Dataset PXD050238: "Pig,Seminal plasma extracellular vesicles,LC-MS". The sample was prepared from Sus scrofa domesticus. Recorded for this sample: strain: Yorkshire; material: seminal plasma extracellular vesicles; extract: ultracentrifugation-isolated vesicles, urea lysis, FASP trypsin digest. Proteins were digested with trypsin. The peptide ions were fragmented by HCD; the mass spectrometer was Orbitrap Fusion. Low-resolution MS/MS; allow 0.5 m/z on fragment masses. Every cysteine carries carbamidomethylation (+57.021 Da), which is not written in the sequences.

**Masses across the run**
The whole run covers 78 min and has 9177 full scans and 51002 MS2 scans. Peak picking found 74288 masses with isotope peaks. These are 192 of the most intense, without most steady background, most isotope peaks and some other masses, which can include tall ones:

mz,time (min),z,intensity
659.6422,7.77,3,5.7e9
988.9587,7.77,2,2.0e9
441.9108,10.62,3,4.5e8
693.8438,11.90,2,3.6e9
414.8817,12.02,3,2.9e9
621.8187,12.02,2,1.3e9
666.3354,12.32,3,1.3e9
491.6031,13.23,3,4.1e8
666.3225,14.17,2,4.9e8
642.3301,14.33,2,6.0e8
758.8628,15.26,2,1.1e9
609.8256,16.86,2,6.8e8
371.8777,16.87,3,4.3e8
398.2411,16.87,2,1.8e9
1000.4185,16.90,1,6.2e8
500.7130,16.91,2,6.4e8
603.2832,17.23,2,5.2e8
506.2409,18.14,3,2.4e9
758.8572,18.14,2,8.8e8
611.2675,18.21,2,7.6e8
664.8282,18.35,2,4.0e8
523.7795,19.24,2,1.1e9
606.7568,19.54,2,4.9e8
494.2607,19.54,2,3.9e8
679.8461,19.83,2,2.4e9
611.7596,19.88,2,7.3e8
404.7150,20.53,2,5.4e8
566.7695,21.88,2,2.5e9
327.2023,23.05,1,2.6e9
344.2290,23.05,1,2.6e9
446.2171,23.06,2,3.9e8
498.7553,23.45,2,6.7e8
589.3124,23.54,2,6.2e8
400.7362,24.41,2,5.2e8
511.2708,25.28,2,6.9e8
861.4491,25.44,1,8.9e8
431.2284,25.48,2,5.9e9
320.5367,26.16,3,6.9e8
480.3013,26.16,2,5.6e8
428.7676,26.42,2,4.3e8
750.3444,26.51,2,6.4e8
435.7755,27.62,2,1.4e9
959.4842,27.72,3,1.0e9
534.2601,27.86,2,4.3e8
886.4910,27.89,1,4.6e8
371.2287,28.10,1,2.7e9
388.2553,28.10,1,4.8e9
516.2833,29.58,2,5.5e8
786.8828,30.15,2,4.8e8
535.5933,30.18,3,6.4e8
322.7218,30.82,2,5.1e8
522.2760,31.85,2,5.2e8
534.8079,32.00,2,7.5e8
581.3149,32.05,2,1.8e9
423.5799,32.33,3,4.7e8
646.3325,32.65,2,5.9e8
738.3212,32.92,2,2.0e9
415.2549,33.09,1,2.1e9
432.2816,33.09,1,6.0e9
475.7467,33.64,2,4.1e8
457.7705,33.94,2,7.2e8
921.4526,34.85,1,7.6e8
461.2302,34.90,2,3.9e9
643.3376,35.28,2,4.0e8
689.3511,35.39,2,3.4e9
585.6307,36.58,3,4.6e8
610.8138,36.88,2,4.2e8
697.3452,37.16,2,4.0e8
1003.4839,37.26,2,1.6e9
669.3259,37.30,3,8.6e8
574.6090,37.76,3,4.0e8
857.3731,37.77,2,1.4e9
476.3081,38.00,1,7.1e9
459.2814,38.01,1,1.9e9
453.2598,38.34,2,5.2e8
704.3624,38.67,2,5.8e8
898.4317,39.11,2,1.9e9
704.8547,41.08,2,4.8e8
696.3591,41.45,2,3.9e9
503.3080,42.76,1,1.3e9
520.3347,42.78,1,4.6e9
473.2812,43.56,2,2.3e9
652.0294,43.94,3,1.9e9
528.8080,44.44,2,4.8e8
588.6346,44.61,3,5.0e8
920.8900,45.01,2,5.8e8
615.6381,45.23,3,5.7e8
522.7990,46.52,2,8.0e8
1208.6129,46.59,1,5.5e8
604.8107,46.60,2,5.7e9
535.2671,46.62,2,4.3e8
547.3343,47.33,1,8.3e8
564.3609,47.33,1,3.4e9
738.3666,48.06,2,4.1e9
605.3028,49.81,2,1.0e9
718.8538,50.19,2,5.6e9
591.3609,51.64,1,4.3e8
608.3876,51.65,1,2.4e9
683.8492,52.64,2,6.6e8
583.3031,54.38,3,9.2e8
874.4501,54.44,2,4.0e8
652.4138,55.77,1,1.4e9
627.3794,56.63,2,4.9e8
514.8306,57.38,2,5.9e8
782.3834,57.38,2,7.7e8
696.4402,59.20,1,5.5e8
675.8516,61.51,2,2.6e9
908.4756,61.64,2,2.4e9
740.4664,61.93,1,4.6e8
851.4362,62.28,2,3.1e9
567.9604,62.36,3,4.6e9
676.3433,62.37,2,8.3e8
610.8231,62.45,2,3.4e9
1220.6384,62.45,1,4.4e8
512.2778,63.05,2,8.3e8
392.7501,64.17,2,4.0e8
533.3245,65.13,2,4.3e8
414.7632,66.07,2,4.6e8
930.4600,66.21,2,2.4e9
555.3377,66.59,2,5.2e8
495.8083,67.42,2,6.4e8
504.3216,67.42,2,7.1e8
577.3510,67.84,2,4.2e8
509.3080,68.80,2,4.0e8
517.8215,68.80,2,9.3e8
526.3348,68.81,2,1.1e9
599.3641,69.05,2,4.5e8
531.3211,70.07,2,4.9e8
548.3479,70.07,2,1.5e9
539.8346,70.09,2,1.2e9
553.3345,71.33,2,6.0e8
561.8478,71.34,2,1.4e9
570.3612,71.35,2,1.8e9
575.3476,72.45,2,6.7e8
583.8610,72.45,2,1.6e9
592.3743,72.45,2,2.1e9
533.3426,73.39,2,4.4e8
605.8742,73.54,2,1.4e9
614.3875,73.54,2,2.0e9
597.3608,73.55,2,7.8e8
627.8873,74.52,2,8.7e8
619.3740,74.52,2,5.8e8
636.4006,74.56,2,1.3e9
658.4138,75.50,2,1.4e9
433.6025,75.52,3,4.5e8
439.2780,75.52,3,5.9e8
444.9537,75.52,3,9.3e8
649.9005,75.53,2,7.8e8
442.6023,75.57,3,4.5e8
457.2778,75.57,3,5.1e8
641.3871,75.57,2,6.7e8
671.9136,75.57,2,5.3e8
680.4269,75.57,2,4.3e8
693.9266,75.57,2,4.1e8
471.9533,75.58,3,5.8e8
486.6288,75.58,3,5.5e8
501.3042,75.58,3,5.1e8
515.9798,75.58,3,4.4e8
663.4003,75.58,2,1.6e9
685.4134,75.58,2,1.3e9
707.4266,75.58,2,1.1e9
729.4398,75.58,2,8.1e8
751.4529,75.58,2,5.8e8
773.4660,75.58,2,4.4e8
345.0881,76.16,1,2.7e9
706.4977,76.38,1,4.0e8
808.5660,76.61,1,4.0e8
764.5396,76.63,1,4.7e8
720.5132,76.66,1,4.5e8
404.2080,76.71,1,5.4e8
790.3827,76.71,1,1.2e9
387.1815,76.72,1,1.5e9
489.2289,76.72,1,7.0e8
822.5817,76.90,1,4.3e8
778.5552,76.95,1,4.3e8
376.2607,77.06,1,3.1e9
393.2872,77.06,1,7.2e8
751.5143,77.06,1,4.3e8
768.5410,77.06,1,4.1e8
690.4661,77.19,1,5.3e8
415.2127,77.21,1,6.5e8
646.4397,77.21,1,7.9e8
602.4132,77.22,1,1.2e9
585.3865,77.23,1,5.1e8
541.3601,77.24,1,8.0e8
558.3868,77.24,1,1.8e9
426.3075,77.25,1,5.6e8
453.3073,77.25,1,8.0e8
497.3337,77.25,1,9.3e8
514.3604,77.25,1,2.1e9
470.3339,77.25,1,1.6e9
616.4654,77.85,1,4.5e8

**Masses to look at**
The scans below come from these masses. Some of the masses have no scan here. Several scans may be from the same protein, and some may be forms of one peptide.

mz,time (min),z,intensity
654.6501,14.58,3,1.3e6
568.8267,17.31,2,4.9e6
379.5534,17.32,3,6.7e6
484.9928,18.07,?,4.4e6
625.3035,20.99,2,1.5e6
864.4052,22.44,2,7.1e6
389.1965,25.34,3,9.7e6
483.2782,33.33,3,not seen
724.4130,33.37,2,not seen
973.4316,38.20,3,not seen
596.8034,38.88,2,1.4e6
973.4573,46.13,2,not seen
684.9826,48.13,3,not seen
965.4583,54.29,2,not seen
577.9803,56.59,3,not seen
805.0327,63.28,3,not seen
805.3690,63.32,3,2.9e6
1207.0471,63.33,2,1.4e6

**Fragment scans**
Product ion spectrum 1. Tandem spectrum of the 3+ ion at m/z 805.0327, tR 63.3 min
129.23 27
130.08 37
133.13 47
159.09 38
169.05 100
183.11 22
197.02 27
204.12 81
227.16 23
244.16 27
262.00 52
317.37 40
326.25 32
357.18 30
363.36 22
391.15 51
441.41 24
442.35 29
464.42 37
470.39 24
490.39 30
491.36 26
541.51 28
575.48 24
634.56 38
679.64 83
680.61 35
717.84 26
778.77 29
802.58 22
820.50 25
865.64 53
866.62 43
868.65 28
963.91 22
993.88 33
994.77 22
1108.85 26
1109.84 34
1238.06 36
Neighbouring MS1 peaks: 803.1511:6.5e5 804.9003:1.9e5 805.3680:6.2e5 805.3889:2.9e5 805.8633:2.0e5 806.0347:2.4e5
Best hit: TCEVSGWCPVEDGASVSQFLGK
Assignment confidence: 99%
From: P2X purinoceptor (A0A481CG63)
Peak assignments: 129.23 [y1-H2O] | 159.09 [W immonium] | 204.12 [y2] | 244.16 [b2-H2O] | 262.00 [b2] | 317.37 [y3] | 363.36 [a3] | 391.15 [b3] | 464.42 [y4] | 490.39 [b4] | 575.48 [y5-NH3] | 634.56 [b6] | 679.64 [y6] | 680.61 [y6 isotope] | 717.84 [y14++] | 778.77 [y7] | 802.58 [b7-H2O] | 820.50 [b7] | 865.64 [y8] | 993.88 [y10] | 994.77 [y10 isotope] | 1108.85 [y11]

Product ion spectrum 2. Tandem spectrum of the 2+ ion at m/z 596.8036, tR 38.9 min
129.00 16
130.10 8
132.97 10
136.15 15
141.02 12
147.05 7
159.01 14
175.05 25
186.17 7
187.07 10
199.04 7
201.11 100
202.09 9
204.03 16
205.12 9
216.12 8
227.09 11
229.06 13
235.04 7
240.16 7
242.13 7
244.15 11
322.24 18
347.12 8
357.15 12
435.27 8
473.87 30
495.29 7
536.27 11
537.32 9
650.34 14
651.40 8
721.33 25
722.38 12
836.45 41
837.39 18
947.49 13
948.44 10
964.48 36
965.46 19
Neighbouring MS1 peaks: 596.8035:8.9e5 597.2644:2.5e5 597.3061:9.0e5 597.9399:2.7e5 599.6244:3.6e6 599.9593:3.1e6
Best hit: DIQDANTIFR
Assignment confidence: 99%
From: RAS p21 protein activator 2 (RASA2, A0A0B8RTB0)
Peak assignments: 175.05 [y1] | 201.11 [a2] | 229.06 [b2] | 322.24 [y2] | 357.15 [b3] | 435.27 [y3] | 473.87 [y8-H2O++] | 536.27 [y4] | 650.34 [y5] | 721.33 [y6] | 722.38 [y6 isotope] | 836.45 [y7] | 837.39 [y7 isotope] | 947.49 [y8-NH3] | 948.44 [y8-NH3 isotope] | 964.48 [y8] | 965.46 [y8 isotope]

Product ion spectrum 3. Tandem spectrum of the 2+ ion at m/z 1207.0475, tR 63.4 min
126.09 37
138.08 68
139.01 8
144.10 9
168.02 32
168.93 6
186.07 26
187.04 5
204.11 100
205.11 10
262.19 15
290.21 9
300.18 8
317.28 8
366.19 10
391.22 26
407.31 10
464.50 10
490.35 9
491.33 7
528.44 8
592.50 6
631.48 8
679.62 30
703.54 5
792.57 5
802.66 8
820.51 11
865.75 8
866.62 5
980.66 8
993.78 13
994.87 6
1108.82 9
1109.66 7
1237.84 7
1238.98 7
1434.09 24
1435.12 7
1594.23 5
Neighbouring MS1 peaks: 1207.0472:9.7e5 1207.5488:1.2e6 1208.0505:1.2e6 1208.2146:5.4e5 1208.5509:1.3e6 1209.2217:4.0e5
The same neutral mass as scan 1, at another charge and at about the same time. Shared peaks include scan 1's b7, y2, y3, y4, y6, y8, y10 and y11.
Best hit: TCEVSGWCPVEDGASVSQFLGK
Assignment confidence: 99%
From: P2X purinoceptor (A0A481CG63)
Peak assignments: 204.11 [y2] | 262.19 [b2] | 300.18 [y3-NH3] | 317.28 [y3] | 391.22 [b3] | 464.50 [y4] | 490.35 [b4] | 592.50 [y5] | 679.62 [y6] | 792.57 [a7] | 802.66 [b7-H2O] | 820.51 [b7] | 865.75 [y8] | 866.62 [y8 isotope] | 980.66 [b8] | 993.78 [y10] | 994.87 [y10 isotope] | 1108.82 [y11] | 1109.66 [y11 isotope] | 1237.84 [y12] | 1238.98 [y12 isotope] | 1434.09 [y14] | 1435.12 [y14 isotope]

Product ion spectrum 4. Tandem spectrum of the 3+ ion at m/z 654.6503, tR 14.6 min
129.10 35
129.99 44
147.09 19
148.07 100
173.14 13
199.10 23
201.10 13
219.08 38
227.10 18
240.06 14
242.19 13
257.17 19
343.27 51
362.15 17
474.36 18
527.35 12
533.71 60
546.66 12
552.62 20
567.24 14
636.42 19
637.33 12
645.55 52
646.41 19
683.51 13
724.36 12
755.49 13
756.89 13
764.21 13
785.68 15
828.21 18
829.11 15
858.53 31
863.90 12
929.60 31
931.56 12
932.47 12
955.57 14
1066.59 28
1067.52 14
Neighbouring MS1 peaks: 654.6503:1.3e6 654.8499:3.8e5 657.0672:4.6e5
Best hit: none found

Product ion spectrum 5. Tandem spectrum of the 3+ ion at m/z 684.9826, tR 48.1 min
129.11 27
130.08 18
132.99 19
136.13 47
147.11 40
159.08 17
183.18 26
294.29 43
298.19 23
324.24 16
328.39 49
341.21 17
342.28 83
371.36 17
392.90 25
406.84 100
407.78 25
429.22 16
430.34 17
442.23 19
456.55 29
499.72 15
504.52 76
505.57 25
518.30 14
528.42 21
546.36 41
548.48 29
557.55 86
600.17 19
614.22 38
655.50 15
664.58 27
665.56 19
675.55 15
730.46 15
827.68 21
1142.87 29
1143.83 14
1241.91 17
Best hit: HCTFHEVSDLYCPIFK
Assignment confidence: 99%
From: P2X purinoceptor (A0A481CG63)
Peak assignments: 129.11 [y1-H2O] | 136.13 [Y immonium] | 147.11 [y1] | 294.29 [y2] | 298.19 [b2] | 342.28 [b5++] | 371.36 [a3] | 406.84 [b6++] | 456.55 [b7++] | 499.72 [b8++] | 504.52 [y4] | 505.57 [y4 isotope] | 518.30 [a4] | 528.42 [y8++ or b4-H2O] | 546.36 [b4] | 548.48 [b9-H2O++] | 557.55 [b9++] | 614.22 [b10++] | 655.50 [a5] | 664.58 [y5] | 827.68 [y6] | 1142.87 [y9] | 1143.83 [y9 isotope] | 1241.91 [y10]

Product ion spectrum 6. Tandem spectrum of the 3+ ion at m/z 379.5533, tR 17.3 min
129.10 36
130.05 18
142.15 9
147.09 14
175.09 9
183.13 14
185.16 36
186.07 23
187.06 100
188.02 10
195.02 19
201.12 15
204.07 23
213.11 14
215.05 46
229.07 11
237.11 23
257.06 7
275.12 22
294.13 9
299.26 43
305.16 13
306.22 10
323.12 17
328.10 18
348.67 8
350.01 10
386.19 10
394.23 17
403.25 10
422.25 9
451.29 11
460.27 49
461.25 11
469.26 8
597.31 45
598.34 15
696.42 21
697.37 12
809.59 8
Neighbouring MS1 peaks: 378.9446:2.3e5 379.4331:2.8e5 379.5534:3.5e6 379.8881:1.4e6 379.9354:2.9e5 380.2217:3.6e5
Best hit: IDVIVHGQAGK
Assignment confidence: 99%
From: P2X purinoceptor (A0A481CG63)
Peak assignments: 129.10 [y1-H2O] | 147.09 [y1] | 187.06 [y2-NH3] | 201.12 [a2] | 204.07 [y2] | 229.07 [b2] | 257.06 [y3-H2O] | 275.12 [y3] | 299.26 [y6++] | 328.10 [b3] | 348.67 [y7++] | 386.19 [y4-NH3] | 403.25 [y4] | 460.27 [y5] | 461.25 [y5 isotope] | 597.31 [y6] | 598.34 [y6 isotope] | 696.42 [y7] | 697.37 [y7 isotope] | 809.59 [y8]

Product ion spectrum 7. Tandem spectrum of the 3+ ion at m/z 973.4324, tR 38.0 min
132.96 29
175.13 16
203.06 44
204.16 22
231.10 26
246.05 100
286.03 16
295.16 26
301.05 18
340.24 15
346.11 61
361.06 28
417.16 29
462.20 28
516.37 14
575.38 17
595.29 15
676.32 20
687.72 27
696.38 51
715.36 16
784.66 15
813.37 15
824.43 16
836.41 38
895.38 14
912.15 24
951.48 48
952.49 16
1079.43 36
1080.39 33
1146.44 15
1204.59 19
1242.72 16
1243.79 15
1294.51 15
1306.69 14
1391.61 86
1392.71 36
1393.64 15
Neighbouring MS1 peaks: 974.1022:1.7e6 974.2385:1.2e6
Best hit: MVDAPGGGAGPGLCASEPSQQDCTLTDAR
Assignment confidence: 99%
From: P2X purinoceptor (A0A481CG63)
Peak assignments: 175.13 [y1] | 203.06 [a2] | 231.10 [b2] | 246.05 [y2] | 346.11 [b3] | 361.06 [y3] | 417.16 [b4] | 462.20 [y4] | 575.38 [y5] | 676.32 [y6] | 696.38 [y12++] | 813.37 [b10] | 836.41 [y7] | 951.48 [y8] | 952.49 [y8 isotope] | 1079.43 [y9] | 1146.44 [y22++] | 1242.72 [y25-H2O++] | 1294.51 [y11] | 1391.61 [y12] | 1392.71 [y12 isotope]

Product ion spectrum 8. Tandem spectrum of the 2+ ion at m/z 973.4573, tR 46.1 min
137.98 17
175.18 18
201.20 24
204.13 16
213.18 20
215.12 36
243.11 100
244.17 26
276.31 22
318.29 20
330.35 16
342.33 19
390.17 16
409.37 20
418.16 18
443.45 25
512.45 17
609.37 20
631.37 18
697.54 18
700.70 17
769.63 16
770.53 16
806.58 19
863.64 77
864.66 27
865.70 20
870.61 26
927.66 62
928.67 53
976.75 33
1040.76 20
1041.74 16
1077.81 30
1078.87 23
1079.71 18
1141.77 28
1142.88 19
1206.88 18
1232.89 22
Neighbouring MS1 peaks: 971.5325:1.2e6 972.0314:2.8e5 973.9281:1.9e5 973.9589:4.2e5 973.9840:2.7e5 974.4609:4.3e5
Best hit: IEVTSFQTLGTCAESM[+15.9949]R
Assignment confidence: 99%
From: P2X purinoceptor (A0A481CG63)
Peak assignments: 175.18 [y1] | 215.12 [a2] | 243.11 [b2] | 342.33 [b3] | 409.37 [y3] | 443.45 [b4] | 512.45 [b5-H2O] | 609.37 [y5] | 769.63 [y6] | 870.61 [y7] | 927.66 [y8] | 1040.76 [y9] | 1041.74 [y9 isotope] | 1141.77 [y10] | 1142.88 [y10 isotope]

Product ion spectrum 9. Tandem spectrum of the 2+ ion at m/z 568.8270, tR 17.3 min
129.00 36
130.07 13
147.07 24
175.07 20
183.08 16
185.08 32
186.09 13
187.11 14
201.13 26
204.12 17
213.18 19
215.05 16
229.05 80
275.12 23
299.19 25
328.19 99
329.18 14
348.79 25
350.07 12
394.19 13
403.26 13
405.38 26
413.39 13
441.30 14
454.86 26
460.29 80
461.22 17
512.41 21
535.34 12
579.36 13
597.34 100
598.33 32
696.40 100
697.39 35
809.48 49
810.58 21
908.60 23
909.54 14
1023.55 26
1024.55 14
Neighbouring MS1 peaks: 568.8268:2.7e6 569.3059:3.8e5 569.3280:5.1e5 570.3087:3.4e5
The same neutral mass as scan 6, in a different charge state and at about the same time. Recurring here: scan 6's y3, y4, y5, y6, y6++, y7, y7++ and y8.
Best hit: IDVIVHGQAGK
Assignment confidence: 99%
From: P2X purinoceptor (A0A481CG63)
Peak assignments: 147.07 [y1] | 187.11 [y2-NH3] | 201.13 [a2] | 204.12 [y2] | 229.05 [b2] | 275.12 [y3] | 299.19 [y6++] | 328.19 [b3] | 348.79 [y7++] | 403.26 [y4] | 405.38 [y8++] | 441.30 [b4] | 454.86 [y9++] | 460.29 [y5] | 461.22 [y5 isotope] | 597.34 [y6] | 598.33 [y6 isotope] | 696.40 [y7] | 697.39 [y7 isotope] | 809.48 [y8] | 810.58 [y8 isotope] | 908.60 [y9] | 909.54 [y9 isotope] | 1023.55 [y10] | 1024.55 [y10 isotope]

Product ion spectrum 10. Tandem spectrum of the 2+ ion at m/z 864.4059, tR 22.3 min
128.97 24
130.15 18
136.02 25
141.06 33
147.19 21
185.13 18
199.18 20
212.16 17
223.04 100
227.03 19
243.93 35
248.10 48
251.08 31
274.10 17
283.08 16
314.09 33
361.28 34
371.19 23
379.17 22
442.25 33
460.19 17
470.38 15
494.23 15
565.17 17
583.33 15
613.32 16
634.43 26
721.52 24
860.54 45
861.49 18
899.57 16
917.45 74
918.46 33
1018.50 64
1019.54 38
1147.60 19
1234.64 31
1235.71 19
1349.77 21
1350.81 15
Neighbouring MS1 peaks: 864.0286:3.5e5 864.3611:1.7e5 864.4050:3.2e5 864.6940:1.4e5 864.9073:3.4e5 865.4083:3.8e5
Best hit: SYQDSETGPESSVITK
Assignment confidence: 99%
From: P2X purinoceptor (A0A481CG63)
Peak assignments: 128.97 [y1-H2O] | 136.02 [Y immonium] | 147.19 [y1] | 223.04 [a2] | 248.10 [y2] | 251.08 [b2] | 361.28 [y3] | 379.17 [b3] | 460.19 [y4] | 494.23 [b4] | 634.43 [y6] | 860.54 [y8] | 861.49 [y8 isotope] | 899.57 [y9-H2O] | 917.45 [y9] | 918.46 [y9 isotope] | 1018.50 [y10] | 1019.54 [y10 isotope] | 1147.60 [y11] | 1234.64 [y12] | 1235.71 [y12 isotope] | 1349.77 [y13] | 1350.81 [y13 isotope]

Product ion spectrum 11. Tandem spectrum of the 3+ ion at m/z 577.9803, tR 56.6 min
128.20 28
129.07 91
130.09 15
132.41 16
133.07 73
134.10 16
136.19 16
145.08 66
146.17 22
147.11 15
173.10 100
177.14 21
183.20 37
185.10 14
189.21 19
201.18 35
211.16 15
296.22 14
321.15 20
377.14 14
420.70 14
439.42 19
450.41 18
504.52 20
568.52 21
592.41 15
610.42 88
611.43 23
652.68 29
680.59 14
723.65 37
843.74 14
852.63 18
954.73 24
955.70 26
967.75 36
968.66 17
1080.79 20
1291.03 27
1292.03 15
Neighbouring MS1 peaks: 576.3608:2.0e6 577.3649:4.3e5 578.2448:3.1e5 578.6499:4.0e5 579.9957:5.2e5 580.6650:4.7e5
Best hit: VTLKPILDEICESSK
Assignment confidence: 99%
From: RAS p21 protein activator 2 (RASA2, A0A0B8RTB0)
Peak assignments: 183.20 [b2-H2O] | 201.18 [b2] | 450.41 [y4] | 592.41 [y5-H2O] | 610.42 [y5] | 611.43 [y5 isotope] | 652.68 [b6] | 723.65 [y6] | 852.63 [y7] | 967.75 [y8] | 968.66 [y8 isotope] | 1080.79 [y9] | 1291.03 [y11] | 1292.03 [y11 isotope]

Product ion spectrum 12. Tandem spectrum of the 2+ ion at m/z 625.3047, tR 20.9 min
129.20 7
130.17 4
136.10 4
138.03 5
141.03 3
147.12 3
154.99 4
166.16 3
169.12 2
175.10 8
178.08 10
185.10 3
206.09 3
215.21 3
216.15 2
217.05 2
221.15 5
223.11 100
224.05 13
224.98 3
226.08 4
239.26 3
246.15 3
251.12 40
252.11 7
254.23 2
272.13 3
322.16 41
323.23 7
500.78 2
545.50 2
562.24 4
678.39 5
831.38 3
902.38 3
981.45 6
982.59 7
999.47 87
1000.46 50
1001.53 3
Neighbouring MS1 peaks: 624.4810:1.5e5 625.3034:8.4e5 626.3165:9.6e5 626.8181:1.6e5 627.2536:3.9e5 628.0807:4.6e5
Best hit: HIPASSGYN[+0.9840]FR
Assignment confidence: 95%
From: P2X purinoceptor (A0A481CG63)
Peak assignments: 136.10 [Y immonium] | 175.10 [y1] | 223.11 [a2] | 251.12 [b2] | 322.16 [y2] | 831.38 [y7] | 902.38 [y8] | 981.45 [y9-H2O] | 999.47 [y9] | 1000.46 [y9 isotope]

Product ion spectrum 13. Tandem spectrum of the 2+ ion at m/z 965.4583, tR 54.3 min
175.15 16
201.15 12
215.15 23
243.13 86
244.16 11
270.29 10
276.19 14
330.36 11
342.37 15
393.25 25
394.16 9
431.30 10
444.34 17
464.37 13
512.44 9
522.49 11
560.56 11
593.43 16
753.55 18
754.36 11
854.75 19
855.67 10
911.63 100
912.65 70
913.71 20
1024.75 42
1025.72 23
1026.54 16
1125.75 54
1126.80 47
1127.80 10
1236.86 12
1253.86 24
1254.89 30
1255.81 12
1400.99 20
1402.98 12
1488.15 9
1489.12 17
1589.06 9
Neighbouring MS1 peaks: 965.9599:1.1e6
Compared with scan 8, the neutral mass is about 16.00 Da lighter. The peaks in common include that scan's b2, b3 and y1. Shifted by that mass: scan 8's y3 to 393.25, y5 to 593.43, y6 to 753.55, y7 to 854.75, y8 to 911.63.
Best hit: IEVTSFQTLGTCAESMR
Assignment confidence: 99%
From: P2X purinoceptor (A0A481CG63)
Peak assignments: 175.15 [y1] | 243.13 [b2] | 342.37 [b3] | 393.25 [y3] | 394.16 [y3 isotope] | 512.44 [b5-H2O] | 522.49 [y4] | 593.43 [y5] | 753.55 [y6] | 754.36 [y6 isotope] | 854.75 [y7] | 855.67 [y7 isotope] | 911.63 [y8] | 912.65 [y8 isotope] | 1024.75 [y9] | 1025.72 [y9 isotope] | 1125.75 [y10] | 1126.80 [y10 isotope] | 1236.86 [y11-NH3] | 1253.86 [y11] | 1400.99 [y12] | 1589.06 [y14]

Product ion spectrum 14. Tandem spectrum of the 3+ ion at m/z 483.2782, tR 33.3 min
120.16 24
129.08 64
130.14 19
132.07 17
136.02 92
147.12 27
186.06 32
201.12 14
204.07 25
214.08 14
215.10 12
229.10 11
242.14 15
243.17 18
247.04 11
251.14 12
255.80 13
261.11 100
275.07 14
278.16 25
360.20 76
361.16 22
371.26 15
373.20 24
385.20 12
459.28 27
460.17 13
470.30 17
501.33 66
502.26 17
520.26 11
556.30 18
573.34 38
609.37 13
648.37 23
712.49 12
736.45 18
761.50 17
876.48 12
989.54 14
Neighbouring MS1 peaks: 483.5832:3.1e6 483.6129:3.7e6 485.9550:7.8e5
Best hit: LKEVLEYNVVGGK
Assignment confidence: 99%
From: Farnesyl pyrophosphate synthase (A0A480M7E5)
Peak assignments: 129.08 [y1-H2O] | 136.02 [Y immonium] | 147.12 [y1] | 186.06 [b3++ or y2-H2O] | 204.07 [y2] | 242.14 [b2] | 243.17 [y3-H2O] | 261.11 [y3] | 360.20 [y4] | 361.16 [y4 isotope] | 371.26 [b3] | 459.28 [y5] | 470.30 [b4] | 556.30 [y6-NH3] | 573.34 [y6] | 712.49 [b6] | 736.45 [y7] | 989.54 [b8]

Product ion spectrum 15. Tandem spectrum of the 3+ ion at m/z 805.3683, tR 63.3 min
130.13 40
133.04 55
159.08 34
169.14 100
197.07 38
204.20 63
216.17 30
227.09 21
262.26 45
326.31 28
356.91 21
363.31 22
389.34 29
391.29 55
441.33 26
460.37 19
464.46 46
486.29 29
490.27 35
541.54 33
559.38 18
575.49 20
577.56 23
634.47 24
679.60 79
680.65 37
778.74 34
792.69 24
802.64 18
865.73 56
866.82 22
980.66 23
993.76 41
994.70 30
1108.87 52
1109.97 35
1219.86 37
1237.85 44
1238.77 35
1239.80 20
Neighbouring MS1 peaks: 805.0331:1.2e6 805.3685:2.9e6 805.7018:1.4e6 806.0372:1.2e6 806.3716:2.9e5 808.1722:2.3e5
Best hit: TCEVSGWCPVEDGASVSQFLGK selected as M+1
Assignment confidence: 99%
From: P2X purinoceptor (A0A481CG63)
Peak assignments: 204.20 [y2] | 262.26 [b2] | 363.31 [a3] | 391.29 [b3] | 464.46 [y4] | 490.27 [b4] | 559.38 [b5-H2O] | 575.49 [y5-NH3] | 577.56 [b5] | 634.47 [b6] | 679.60 [y6] | 680.65 [y6 isotope] | 778.74 [y7] | 865.73 [y8] | 866.82 [y8 isotope] | 980.66 [b8] | 993.76 [y10] | 994.70 [y10 isotope] | 1108.87 [y11] | 1109.97 [y11 isotope] | 1237.85 [y12] | 1238.77 [y12 isotope]

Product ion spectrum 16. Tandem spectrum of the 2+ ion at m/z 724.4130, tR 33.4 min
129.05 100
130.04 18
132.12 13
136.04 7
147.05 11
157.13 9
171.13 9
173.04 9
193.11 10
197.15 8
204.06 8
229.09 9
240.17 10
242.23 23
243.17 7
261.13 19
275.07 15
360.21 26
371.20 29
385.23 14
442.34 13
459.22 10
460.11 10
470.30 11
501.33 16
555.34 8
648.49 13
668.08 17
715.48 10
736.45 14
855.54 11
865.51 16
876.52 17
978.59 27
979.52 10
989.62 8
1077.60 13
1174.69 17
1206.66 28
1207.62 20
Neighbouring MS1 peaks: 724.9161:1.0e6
The same neutral mass as scan 14, in a different charge state and at about the same time. Recurring here: scan 14's b4, b8, y1, y2, y3, y4, y5 and y7.
Best hit: LKEVLEYNVVGGK
Assignment confidence: 99%
From: Farnesyl pyrophosphate synthase (A0A480M7E5)
Peak assignments: 129.05 [y1-H2O] | 136.04 [Y immonium] | 147.05 [y1] | 204.06 [y2] | 242.23 [b2] | 261.13 [y3] | 360.21 [y4] | 371.20 [b3] | 442.34 [a4] | 459.22 [y5] | 470.30 [b4] | 555.34 [a5 or y6-H2O] | 668.08 [y12++] | 715.48 [precursor-H2O++] | 736.45 [y7] | 865.51 [y8] | 978.59 [y9] | 979.52 [y9 isotope] | 989.62 [b8] | 1077.60 [y10] | 1206.66 [y11] | 1207.62 [y11 isotope]

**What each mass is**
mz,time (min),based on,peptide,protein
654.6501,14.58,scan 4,unknown,-
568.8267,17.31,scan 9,IDVIVHGQAGK,P2X purinoceptor (A0A481CG63)
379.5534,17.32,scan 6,IDVIVHGQAGK,P2X purinoceptor (A0A481CG63)
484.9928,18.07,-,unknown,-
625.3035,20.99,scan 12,HIPASSGYN[+0.9840]FR,P2X purinoceptor (A0A481CG63)
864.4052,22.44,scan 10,SYQDSETGPESSVITK,P2X purinoceptor (A0A481CG63)
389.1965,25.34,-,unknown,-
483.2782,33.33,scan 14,LKEVLEYNVVGGK,Farnesyl pyrophosphate synthase (A0A480M7E5)
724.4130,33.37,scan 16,LKEVLEYNVVGGK,Farnesyl pyrophosphate synthase (A0A480M7E5)
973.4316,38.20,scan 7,MVDAPGGGAGPGLCASEPSQQDCTLTDAR,P2X purinoceptor (A0A481CG63)
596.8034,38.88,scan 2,DIQDANTIFR,RASA2
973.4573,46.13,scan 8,IEVTSFQTLGTCAESM[+15.9949]R,P2X purinoceptor (A0A481CG63)
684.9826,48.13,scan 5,HCTFHEVSDLYCPIFK,P2X purinoceptor (A0A481CG63)
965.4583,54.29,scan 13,IEVTSFQTLGTCAESMR,P2X purinoceptor (A0A481CG63)
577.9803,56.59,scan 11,VTLKPILDEICESSK,RASA2
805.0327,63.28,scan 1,TCEVSGWCPVEDGASVSQFLGK,P2X purinoceptor (A0A481CG63)
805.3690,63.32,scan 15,TCEVSGWCPVEDGASVSQFLGK selected as M+1,P2X purinoceptor (A0A481CG63)
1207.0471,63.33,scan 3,TCEVSGWCPVEDGASVSQFLGK,P2X purinoceptor (A0A481CG63)

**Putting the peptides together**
- Scans 1, 3, 5, 6, 7, 8, 9, 10, 12, 13 and 15: 7 peptides of P2X purinoceptor (A0A481CG63). These scans cover residues 69-84, 117-133, 172-193, 228-243, 295-305, 328-338 and 448-476 of its 481 residues.
- Scans 2 and 11: 2 peptides of RAS p21 protein activator 2 (RASA2, A0A0B8RTB0). These scans cover residues 330-339 and 362-376 of its 792 residues.